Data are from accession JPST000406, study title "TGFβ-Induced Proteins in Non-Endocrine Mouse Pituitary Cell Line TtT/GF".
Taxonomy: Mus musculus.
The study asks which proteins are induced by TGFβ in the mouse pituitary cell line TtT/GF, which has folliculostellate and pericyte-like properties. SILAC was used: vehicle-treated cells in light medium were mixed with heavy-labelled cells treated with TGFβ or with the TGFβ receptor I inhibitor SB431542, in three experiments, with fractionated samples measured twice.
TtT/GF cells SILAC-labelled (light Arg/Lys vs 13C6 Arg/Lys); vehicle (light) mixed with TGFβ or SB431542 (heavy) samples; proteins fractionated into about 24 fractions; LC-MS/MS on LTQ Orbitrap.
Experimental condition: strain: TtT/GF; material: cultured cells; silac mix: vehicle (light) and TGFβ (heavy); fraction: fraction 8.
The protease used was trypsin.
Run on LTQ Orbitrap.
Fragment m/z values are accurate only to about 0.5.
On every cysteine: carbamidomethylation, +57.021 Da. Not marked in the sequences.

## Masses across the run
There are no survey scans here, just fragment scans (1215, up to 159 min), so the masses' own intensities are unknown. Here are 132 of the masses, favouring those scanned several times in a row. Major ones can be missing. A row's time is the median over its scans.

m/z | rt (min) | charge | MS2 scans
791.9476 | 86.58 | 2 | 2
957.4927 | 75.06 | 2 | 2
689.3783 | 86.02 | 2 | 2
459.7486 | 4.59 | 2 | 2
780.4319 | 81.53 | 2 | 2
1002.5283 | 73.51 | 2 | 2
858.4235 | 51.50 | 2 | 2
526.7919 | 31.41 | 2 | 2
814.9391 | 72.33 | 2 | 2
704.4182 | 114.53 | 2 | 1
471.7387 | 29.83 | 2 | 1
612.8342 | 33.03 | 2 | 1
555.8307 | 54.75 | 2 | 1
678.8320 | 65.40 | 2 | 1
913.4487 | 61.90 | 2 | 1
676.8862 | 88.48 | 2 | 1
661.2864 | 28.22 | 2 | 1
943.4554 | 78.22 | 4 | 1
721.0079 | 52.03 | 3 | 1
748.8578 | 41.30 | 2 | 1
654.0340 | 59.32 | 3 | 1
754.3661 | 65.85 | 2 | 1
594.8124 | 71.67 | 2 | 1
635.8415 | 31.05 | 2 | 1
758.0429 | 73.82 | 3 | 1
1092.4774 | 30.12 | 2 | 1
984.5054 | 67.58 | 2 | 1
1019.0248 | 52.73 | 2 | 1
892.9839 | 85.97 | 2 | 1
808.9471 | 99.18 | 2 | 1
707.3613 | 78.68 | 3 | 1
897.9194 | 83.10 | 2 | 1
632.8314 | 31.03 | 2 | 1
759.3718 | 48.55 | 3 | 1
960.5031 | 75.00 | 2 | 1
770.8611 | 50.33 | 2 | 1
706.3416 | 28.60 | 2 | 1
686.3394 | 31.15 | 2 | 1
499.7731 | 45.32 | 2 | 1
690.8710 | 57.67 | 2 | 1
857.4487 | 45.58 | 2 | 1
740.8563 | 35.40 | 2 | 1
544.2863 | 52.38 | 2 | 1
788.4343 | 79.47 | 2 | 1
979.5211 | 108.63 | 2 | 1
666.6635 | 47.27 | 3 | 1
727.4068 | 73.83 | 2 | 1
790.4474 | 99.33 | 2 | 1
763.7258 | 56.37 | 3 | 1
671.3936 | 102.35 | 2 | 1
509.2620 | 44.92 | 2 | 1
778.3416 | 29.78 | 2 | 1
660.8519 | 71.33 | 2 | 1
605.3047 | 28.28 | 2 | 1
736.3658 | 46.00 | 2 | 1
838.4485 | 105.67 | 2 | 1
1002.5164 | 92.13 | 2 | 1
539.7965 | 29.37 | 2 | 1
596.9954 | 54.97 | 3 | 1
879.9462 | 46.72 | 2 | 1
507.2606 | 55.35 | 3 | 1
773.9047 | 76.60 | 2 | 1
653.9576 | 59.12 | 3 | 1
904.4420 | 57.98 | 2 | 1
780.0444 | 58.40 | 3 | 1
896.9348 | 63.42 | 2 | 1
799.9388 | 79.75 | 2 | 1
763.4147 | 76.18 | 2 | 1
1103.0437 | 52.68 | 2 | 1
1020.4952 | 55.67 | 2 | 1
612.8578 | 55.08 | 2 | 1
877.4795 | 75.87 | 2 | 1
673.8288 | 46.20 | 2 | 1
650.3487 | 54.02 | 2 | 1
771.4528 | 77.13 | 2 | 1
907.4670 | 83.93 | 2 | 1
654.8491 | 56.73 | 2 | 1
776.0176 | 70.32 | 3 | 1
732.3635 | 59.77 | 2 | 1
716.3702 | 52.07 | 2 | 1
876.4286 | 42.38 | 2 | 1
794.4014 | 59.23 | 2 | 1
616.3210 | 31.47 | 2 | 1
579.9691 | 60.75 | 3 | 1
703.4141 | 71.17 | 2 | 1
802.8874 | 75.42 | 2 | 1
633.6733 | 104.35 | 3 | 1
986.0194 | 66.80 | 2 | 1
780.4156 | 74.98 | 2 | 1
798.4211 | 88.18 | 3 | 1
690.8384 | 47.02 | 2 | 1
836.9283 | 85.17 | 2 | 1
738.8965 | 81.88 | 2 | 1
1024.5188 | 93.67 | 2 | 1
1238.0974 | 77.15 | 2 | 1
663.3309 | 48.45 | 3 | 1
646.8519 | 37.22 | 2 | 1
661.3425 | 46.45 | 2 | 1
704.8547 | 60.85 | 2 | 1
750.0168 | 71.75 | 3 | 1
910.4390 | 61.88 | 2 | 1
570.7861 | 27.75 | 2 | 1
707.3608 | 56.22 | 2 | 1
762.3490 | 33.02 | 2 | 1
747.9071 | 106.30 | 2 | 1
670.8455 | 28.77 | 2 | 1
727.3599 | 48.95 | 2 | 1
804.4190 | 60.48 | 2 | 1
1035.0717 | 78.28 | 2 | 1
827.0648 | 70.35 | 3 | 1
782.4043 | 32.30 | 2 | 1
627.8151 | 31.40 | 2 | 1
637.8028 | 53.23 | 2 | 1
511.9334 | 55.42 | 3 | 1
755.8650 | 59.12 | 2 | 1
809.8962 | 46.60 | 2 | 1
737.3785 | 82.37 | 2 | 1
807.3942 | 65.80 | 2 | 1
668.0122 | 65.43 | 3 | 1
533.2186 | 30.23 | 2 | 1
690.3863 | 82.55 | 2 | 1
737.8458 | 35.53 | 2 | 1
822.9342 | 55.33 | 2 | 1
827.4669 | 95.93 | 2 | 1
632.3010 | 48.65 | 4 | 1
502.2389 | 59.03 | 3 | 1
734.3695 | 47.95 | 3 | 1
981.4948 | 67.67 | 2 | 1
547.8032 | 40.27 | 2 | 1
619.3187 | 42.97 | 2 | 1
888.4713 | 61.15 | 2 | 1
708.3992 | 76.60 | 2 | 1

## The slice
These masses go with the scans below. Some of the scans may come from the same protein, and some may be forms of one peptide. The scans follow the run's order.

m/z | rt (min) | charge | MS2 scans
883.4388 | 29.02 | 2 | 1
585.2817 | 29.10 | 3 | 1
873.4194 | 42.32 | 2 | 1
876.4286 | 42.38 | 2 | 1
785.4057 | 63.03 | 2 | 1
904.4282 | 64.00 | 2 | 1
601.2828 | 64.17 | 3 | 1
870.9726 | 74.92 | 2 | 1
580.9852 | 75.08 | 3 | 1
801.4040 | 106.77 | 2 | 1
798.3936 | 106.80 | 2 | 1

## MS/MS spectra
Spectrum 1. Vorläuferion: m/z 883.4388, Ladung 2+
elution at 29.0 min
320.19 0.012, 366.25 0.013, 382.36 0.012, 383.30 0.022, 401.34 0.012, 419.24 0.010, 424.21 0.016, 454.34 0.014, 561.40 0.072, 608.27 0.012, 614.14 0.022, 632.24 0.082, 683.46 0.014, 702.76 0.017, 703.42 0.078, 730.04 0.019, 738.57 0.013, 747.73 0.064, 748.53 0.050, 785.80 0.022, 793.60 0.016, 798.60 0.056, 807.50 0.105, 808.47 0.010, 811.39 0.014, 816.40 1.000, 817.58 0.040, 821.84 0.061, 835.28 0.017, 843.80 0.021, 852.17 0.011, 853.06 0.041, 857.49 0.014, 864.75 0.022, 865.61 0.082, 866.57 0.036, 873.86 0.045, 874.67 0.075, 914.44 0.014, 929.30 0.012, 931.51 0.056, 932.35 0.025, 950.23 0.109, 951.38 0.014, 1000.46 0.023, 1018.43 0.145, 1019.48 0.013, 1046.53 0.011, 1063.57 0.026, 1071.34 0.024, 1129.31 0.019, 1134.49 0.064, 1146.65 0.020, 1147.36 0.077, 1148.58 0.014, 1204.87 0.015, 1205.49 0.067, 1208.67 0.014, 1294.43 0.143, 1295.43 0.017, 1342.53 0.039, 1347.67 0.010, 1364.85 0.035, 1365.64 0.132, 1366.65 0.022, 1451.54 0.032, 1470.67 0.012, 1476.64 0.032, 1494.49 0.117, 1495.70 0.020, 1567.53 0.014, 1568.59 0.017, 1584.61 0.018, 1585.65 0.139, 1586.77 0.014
Proposed sequence: K[Label:13C(6)]HEAFESDLAAHQDR[Label:13C(6)] [0.99]
Assigned peaks:
mz,ion
383.30,b3-H2O
561.40,y4
614.14,y5-H2O
632.24,y5
703.42,y6
747.73,y13++
807.50,y14-H2O++
816.40,y7
817.58,y7 isotope
931.51,y8
950.23,b8
951.38,b8 isotope
1000.46,y9-H2O
1018.43,y9
1019.48,y9 isotope
1063.57,b9
1134.49,b10
1147.36,y10
1205.49,b11
1294.43,y11
1295.43,y11 isotope
1342.53,b12
1365.64,y12
1366.65,y12 isotope
1476.64,y13-H2O
1494.49,y13
1585.65,b14
1586.77,b14 isotope

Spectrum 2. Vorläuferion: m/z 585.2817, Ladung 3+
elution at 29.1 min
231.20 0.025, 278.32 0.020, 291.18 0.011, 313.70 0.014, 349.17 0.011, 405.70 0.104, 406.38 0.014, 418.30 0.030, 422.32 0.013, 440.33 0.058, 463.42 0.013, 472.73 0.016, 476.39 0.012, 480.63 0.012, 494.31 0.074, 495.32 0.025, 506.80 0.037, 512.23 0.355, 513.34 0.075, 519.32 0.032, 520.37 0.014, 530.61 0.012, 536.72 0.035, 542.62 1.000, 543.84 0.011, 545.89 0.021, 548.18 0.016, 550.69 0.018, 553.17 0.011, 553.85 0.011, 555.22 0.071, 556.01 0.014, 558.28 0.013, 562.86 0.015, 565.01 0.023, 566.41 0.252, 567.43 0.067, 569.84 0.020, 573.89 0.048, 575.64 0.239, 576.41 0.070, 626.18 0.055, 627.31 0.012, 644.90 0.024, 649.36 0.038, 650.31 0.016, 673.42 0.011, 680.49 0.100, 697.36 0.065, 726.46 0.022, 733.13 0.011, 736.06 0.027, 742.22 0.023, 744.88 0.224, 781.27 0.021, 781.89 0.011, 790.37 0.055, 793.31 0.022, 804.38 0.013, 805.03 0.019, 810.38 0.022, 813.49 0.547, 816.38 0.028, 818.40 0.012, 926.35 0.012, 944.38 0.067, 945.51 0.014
Proposed sequence: KHEAFESDLAAHQDR [0.99]
Assigned peaks:
mz,ion
405.70,y7++
418.30,y3
506.80,y9++
542.62,y14+++
555.22,y4
626.18,y5
627.31,y5 isotope
644.90,y11++
680.49,y12++
697.36,y6
742.22,b6
744.88,y13++
790.37,b14++
810.38,y7
813.49,y14++
944.38,b8
945.51,b8 isotope

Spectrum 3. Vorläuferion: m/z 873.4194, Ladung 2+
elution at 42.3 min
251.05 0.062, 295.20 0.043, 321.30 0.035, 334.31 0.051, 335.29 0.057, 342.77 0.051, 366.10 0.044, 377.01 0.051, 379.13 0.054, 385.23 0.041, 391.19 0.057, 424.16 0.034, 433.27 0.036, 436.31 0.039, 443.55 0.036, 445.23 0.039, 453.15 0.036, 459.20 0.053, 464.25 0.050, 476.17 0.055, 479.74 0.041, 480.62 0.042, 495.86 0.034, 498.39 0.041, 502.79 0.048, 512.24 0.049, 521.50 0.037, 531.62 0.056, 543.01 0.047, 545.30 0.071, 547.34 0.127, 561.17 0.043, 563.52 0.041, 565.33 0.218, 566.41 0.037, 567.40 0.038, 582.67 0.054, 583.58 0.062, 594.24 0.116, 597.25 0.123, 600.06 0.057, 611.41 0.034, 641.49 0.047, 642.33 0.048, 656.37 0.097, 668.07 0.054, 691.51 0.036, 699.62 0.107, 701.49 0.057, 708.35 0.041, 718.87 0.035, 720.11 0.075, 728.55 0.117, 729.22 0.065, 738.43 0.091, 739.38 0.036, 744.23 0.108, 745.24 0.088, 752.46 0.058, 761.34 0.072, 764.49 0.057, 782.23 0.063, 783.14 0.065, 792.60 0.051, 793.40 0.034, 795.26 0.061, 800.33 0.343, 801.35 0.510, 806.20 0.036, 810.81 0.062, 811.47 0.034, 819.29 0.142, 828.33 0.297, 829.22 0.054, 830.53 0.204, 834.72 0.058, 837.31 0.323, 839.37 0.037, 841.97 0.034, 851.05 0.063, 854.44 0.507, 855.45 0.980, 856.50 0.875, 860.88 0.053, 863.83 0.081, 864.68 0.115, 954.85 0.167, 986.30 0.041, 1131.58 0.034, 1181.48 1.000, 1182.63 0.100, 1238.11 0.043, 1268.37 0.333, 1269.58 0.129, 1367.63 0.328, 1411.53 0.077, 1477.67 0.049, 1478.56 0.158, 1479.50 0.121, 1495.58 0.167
Proposed sequence: LHQVSPVDSGEYVCR [0.99]
Assigned peaks:
mz,ion
251.05,b2
379.13,b3
547.34,b5-H2O
565.33,b5
566.41,b5 isotope
597.25,y4
708.35,y5-H2O
761.34,b7
864.68,precursor-H2O++
1131.58,b11-H2O
1181.48,y10
1182.63,y10 isotope
1268.37,y11
1367.63,y12
1477.67,y13-H2O
1478.56,y13-NH3
1479.50,y13-NH3 isotope
1495.58,y13

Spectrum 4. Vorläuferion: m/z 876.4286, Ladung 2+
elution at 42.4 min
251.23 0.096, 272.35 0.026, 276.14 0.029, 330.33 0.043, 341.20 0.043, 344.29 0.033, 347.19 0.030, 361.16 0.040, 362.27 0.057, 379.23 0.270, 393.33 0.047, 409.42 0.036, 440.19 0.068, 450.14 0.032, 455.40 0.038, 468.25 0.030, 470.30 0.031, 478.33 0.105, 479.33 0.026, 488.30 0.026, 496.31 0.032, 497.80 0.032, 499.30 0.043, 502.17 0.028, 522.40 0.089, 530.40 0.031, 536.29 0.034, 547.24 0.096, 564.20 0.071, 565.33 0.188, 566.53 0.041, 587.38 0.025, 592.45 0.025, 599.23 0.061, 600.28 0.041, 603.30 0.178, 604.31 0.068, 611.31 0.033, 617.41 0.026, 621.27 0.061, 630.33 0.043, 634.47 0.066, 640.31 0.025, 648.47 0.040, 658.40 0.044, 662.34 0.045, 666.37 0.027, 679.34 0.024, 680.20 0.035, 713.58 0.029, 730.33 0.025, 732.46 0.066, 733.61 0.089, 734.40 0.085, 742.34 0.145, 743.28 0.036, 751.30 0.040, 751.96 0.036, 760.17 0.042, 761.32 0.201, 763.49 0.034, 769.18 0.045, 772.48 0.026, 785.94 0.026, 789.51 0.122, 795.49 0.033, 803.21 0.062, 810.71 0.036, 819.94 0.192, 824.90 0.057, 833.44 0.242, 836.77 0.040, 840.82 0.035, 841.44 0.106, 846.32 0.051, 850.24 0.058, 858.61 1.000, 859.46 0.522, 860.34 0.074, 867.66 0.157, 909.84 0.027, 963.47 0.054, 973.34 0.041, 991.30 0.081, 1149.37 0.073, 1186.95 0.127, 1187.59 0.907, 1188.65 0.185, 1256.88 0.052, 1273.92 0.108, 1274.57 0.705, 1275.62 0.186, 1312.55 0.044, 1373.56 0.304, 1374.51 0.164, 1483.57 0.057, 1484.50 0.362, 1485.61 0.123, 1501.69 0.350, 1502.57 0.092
Relative to scan 3, this peptide measures about 6.02 Da heavier. Shared peaks include that scan's b2, b3, b5 and b7. Moved by the same mass: that scan's y4 to 603.30, y10 to 1187.59, y11 to 1274.57, y12 to 1373.56, y13 to 1501.69.
Proposed sequence: LHQVSPVDSGEYVCR[Label:13C(6)] [0.99]
Assigned peaks:
mz,ion
251.23,b2
341.20,y2
361.16,b3-H2O
362.27,b3-NH3
379.23,b3
440.19,y3
478.33,b4
479.33,b4 isotope
547.24,b5-H2O
565.33,b5
603.30,y4
604.31,y4 isotope
634.47,a6
662.34,b6
732.46,y5
742.34,y13-H2O++
761.32,b7
789.51,y6
819.94,y14++
867.66,precursor-H2O++
963.47,b9
973.34,y8-H2O
991.30,y8
1187.59,y10
1188.65,y10 isotope
1274.57,y11
1275.62,y11 isotope
1312.55,b12
1373.56,y12
1374.51,y12 isotope
1501.69,y13
1502.57,y13 isotope

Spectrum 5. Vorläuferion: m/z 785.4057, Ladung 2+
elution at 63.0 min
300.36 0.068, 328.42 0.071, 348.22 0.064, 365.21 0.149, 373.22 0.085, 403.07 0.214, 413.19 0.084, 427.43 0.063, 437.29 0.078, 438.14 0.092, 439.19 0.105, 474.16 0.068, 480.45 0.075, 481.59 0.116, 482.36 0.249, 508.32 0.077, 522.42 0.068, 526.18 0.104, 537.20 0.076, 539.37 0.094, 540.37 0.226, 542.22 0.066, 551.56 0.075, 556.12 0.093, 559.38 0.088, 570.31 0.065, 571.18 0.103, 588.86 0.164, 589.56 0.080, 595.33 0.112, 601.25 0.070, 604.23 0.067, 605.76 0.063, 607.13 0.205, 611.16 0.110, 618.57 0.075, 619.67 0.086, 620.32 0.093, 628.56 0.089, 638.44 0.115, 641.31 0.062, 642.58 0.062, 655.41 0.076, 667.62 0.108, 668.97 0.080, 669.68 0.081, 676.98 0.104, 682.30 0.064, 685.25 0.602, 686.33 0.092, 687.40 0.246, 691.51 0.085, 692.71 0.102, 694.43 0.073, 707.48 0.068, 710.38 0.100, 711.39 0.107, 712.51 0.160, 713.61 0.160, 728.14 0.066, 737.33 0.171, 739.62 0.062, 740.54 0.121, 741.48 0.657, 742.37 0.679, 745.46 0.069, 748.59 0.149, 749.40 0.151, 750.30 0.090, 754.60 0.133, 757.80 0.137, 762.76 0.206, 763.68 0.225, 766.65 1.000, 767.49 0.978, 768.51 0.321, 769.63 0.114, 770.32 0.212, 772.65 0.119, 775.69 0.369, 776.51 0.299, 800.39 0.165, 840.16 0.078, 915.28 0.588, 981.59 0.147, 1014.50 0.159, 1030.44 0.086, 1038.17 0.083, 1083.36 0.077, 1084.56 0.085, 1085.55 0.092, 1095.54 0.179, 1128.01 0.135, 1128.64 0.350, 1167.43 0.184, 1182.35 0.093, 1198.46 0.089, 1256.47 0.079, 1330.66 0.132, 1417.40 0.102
Proposed sequence: AELQNVDLFHYSK[Label:13C(6)] [0.99]
Assigned peaks:
mz,ion
403.07,y3
540.37,y4
556.12,b5
655.41,b6
685.25,y11++
687.40,y5
770.32,b7
800.39,y6
915.28,y7
1014.50,y8
1030.44,b9
1128.64,y9
1167.43,b10
1256.47,y10
1330.66,b11

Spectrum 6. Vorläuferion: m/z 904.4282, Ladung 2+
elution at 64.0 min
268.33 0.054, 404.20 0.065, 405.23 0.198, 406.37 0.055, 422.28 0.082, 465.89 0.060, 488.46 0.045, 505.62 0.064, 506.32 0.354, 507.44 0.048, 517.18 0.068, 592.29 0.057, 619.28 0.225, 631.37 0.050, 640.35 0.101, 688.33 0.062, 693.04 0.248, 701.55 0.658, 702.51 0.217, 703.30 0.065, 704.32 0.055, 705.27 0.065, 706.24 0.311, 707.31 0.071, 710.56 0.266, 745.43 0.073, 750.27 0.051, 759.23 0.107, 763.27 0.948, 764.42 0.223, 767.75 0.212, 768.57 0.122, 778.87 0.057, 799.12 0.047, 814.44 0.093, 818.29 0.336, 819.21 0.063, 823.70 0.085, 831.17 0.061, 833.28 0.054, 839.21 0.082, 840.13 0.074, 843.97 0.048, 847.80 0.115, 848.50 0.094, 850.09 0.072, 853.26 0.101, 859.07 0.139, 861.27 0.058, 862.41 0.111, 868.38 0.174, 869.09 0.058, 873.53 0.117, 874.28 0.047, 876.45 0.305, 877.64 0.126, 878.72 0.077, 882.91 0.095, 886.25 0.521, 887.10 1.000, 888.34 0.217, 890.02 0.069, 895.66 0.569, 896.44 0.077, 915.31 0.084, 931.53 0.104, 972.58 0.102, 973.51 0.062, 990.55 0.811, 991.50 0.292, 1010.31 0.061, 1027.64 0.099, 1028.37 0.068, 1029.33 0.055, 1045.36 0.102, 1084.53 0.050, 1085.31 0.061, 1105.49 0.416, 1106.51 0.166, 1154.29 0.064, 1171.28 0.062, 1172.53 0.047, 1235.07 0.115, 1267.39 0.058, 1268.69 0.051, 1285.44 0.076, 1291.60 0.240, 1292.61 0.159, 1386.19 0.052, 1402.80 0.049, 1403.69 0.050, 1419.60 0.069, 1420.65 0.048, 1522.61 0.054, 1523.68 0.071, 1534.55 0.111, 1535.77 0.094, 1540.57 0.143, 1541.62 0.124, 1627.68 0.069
Proposed sequence: ICDQWDNLGSLTHSR[Label:13C(6)] [0.99]
Assigned peaks:
mz,ion
405.23,y3
406.37,y3 isotope
506.32,y4
507.44,y4 isotope
517.18,b4
619.28,y5
688.33,y6-H2O
701.55,y12-H2O++
706.24,y6
707.31,y6 isotope
710.56,y12++
745.43,y7-H2O
763.27,y7
764.42,y7 isotope
767.75,y13++
814.44,b14++
818.29,b6
819.21,b6 isotope
847.80,y14++
876.45,y8
877.64,y8 isotope
895.66,precursor-H2O++
915.31,b7-NH3
972.58,y9-H2O
990.55,y9
991.50,y9 isotope
1028.37,b8-NH3
1029.33,b8-NH3 isotope
1045.36,b8
1084.53,b9-H2O
1085.31,b9-NH3
1105.49,y10
1106.51,y10 isotope
1285.44,b11-NH3
1291.60,y11
1292.61,y11 isotope
1403.69,b12
1419.60,y12
1420.65,y12 isotope
1522.61,b13-H2O
1523.68,b13-NH3
1534.55,y13
1540.57,b13
1541.62,b13 isotope
1627.68,b14

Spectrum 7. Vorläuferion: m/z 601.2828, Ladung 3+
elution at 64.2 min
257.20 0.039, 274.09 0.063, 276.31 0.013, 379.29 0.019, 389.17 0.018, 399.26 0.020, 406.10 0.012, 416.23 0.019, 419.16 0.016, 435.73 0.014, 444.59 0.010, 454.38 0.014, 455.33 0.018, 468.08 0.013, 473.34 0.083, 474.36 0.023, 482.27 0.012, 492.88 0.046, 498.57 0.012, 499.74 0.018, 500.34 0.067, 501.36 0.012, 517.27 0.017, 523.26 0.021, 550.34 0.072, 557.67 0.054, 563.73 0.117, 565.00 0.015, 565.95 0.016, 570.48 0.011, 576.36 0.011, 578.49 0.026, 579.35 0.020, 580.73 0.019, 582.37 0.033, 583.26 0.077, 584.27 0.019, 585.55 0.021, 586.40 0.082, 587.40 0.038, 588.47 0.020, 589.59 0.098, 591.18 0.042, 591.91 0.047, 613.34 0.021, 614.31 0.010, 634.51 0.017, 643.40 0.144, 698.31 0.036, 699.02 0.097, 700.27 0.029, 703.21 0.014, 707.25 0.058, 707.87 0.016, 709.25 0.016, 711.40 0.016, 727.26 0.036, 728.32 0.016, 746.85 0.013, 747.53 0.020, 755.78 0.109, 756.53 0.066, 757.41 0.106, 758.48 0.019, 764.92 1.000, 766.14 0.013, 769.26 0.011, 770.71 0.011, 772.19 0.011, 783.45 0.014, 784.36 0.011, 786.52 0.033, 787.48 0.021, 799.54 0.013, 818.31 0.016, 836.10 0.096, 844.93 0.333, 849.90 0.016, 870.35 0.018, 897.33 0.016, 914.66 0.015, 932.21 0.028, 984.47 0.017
Against scan 6, the neutral mass is about 6.02 Da lighter. Moved by the same mass, divided by the ion's charge: scan 6's y3 to 399.26, y4 to 500.34, y5 to 613.34, y7 to 757.41, y13++ to 764.92.
Proposed sequence: ICDQWDNLGSLTHSR [0.99]
Assigned peaks:
mz,ion
274.09,b2
399.26,y3
492.88,y9++
500.34,y4
501.36,y4 isotope
523.26,b8++
550.34,y10++
563.73,y14+++
586.40,b10-H2O++
613.34,y5
614.31,y5 isotope
643.40,y11++
755.78,y13-H2O++
757.41,y7
758.48,y7 isotope
764.92,y13++
836.10,y14-H2O++
844.93,y14++
932.21,b7

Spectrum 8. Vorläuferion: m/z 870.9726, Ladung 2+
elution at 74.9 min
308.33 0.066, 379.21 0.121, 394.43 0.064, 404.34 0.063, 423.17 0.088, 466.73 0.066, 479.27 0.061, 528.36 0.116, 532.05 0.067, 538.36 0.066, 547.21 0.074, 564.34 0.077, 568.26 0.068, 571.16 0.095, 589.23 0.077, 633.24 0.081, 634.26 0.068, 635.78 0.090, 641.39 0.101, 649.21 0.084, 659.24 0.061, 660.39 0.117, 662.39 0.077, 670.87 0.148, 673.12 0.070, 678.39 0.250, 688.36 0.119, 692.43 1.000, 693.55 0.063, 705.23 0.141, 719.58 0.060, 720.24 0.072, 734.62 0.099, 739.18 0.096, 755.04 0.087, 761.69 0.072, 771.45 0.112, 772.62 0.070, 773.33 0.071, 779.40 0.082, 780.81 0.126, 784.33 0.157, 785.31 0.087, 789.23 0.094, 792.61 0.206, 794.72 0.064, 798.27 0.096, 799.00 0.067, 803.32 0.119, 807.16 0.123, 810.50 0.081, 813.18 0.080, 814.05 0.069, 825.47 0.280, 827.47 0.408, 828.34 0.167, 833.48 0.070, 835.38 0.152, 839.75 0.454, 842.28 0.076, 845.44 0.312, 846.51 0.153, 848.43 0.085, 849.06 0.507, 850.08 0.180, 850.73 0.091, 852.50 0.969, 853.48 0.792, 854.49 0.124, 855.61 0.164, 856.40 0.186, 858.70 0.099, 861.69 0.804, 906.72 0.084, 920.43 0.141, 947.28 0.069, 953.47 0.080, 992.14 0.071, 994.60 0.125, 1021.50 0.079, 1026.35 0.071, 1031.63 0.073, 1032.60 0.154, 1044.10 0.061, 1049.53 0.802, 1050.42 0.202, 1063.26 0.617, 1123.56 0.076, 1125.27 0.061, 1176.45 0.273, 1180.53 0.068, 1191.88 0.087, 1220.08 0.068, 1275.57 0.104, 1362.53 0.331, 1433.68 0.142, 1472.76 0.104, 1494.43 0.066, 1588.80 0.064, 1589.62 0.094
Proposed sequence: GHIASVLNAWPEDVVK[Label:13C(6)] [0.99]
Assigned peaks:
mz,ion
308.33,b3
379.21,b4
547.21,b6-H2O
660.39,b7-H2O
678.39,b7
692.43,y6
693.55,y6 isotope
792.61,b8
845.44,b9-H2O
846.51,b9-H2O isotope
861.69,precursor-H2O++
1021.50,a10
1031.63,b10-H2O
1032.60,b10-NH3
1049.53,b10
1050.42,b10 isotope
1063.26,y9
1176.45,y10
1275.57,b12 or y11
1362.53,y12
1433.68,y13
1472.76,b14-NH3
1588.80,b15

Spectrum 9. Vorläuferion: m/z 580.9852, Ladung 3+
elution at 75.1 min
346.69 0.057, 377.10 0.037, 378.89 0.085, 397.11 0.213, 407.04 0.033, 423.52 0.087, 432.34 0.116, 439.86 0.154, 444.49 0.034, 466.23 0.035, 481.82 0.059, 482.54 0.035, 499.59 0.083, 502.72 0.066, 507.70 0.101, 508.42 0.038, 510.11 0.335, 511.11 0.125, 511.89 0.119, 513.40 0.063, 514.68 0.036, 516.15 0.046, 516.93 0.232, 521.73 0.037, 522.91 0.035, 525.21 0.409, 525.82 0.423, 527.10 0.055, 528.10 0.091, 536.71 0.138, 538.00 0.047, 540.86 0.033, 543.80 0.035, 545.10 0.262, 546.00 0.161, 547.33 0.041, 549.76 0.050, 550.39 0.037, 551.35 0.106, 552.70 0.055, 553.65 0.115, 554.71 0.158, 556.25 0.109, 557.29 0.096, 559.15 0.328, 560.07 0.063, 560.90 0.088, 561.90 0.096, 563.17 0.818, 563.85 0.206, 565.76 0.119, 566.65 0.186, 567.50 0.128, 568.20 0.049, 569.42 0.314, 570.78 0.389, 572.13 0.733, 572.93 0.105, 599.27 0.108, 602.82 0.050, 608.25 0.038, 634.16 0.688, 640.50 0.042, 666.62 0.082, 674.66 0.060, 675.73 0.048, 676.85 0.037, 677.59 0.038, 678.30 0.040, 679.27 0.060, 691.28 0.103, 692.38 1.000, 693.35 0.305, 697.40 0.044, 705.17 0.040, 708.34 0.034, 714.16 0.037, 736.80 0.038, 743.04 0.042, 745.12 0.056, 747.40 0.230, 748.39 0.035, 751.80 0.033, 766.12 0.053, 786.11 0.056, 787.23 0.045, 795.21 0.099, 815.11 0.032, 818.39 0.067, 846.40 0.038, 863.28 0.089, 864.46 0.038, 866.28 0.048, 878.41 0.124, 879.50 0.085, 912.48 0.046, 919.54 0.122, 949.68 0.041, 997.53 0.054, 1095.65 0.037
Proposed sequence: GHIASVLNAWPEDVVK[Label:13C(6)] [0.99]
Assigned peaks:
mz,ion
397.11,b8++
432.34,b9++
439.86,y7++
525.21,b10++
547.33,b6-H2O
678.30,b7
692.38,y6
693.35,y6 isotope
795.21,b15++
863.28,b9
864.46,b9 isotope
878.41,y7
879.50,y7 isotope

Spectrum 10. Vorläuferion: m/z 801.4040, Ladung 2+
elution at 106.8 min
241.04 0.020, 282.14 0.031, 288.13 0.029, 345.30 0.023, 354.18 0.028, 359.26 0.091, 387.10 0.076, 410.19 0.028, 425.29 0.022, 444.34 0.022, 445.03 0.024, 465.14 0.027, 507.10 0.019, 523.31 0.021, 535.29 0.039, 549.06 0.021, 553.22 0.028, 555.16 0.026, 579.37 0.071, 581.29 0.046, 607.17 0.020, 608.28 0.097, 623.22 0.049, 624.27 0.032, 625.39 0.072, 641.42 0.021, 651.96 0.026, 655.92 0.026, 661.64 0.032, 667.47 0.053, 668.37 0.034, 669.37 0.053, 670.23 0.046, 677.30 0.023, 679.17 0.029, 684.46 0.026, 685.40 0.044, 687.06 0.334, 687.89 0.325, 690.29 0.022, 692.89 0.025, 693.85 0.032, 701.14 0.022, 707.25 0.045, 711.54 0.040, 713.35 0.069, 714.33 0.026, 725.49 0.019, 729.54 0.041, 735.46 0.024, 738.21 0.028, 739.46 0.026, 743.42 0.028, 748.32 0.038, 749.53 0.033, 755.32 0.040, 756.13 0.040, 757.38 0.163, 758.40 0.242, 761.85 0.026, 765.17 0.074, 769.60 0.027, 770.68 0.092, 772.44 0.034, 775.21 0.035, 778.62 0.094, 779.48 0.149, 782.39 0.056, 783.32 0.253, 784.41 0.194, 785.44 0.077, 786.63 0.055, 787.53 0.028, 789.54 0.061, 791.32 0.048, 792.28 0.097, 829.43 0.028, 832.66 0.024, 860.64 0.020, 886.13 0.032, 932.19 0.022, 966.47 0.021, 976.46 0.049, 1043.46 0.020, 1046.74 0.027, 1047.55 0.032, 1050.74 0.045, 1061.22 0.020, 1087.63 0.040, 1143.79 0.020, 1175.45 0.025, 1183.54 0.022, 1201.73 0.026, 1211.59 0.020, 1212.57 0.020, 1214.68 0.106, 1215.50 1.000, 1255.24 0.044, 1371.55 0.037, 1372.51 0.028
Proposed sequence: MVGVPAAFDMMLTGR[Label:13C(6)] [0.99]
Assigned peaks:
mz,ion
288.13,b3
359.26,a4
387.10,b4
555.16,b6
608.28,b7-H2O or y11++
755.32,b8-H2O
792.28,precursor-H2O++
829.43,y7
976.46,y8
1047.55,y9
1215.50,y11

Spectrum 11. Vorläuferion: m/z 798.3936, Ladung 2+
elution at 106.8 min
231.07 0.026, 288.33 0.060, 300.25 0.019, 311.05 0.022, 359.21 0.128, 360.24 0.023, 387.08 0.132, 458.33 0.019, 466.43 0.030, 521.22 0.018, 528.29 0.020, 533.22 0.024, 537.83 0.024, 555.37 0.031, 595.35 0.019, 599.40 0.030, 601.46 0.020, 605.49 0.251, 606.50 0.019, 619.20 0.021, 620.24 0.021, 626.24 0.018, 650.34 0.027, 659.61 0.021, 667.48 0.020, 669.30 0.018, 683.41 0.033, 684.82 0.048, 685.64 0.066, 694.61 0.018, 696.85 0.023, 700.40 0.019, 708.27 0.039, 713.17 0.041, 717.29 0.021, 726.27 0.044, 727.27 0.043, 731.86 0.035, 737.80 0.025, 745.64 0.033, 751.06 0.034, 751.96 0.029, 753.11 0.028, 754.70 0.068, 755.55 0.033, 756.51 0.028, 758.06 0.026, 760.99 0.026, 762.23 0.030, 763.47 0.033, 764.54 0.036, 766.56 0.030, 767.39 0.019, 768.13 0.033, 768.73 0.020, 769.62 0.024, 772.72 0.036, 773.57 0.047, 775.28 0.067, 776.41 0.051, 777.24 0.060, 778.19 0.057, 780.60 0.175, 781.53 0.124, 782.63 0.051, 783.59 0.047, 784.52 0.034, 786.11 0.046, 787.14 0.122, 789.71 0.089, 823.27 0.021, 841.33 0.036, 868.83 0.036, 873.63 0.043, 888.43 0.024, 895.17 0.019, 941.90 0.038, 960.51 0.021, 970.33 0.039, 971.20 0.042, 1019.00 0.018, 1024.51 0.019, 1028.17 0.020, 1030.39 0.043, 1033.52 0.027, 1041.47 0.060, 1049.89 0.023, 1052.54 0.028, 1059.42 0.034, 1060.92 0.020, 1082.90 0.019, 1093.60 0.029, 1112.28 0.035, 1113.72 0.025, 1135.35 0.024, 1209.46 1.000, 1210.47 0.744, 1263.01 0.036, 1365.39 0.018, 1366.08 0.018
Against scan 10, this peptide measures about 6.02 Da lighter. Recurring here: that scan's b3, b4 and b6. Moved by the same mass: scan 10's y9 to 1041.47, y11 to 1209.46.
Proposed sequence: MVGVPAAFDMMLTGR [0.99]
Assigned peaks:
mz,ion
231.07,b2
288.33,b3
359.21,a4
387.08,b4
555.37,b6
605.49,y11++
708.27,y6
773.57,b8
789.71,precursor-H2O++
888.43,b9
1041.47,y9
1209.46,y11
1210.47,y11 isotope

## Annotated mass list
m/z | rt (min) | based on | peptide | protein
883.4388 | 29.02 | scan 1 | K[Label:13C(6)]HEAFESDLAAHQDR[Label:13C(6)] | Actn1 (or a close relative)
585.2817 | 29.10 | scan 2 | KHEAFESDLAAHQDR | Actn1 (or a close relative)
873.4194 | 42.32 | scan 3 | LHQVSPVDSGEYVCR | Hspg2
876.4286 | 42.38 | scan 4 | LHQVSPVDSGEYVCR[Label:13C(6)] | Hspg2
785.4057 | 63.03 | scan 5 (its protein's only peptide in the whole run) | AELQNVDLFHYSK[Label:13C(6)] | Plod1 (rests on one peptide)
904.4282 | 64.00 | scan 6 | ICDQWDNLGSLTHSR[Label:13C(6)] | Actn4
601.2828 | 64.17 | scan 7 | ICDQWDNLGSLTHSR | Actn4
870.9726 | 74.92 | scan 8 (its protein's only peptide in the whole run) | GHIASVLNAWPEDVVK[Label:13C(6)] | Me1 (rests on one peptide)
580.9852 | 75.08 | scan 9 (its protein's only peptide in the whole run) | GHIASVLNAWPEDVVK[Label:13C(6)] | Me1 (rests on one peptide)
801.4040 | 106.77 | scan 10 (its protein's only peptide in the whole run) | MVGVPAAFDMMLTGR[Label:13C(6)] | Hadha (rests on one peptide)
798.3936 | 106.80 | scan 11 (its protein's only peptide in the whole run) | MVGVPAAFDMMLTGR | Hadha (rests on one peptide)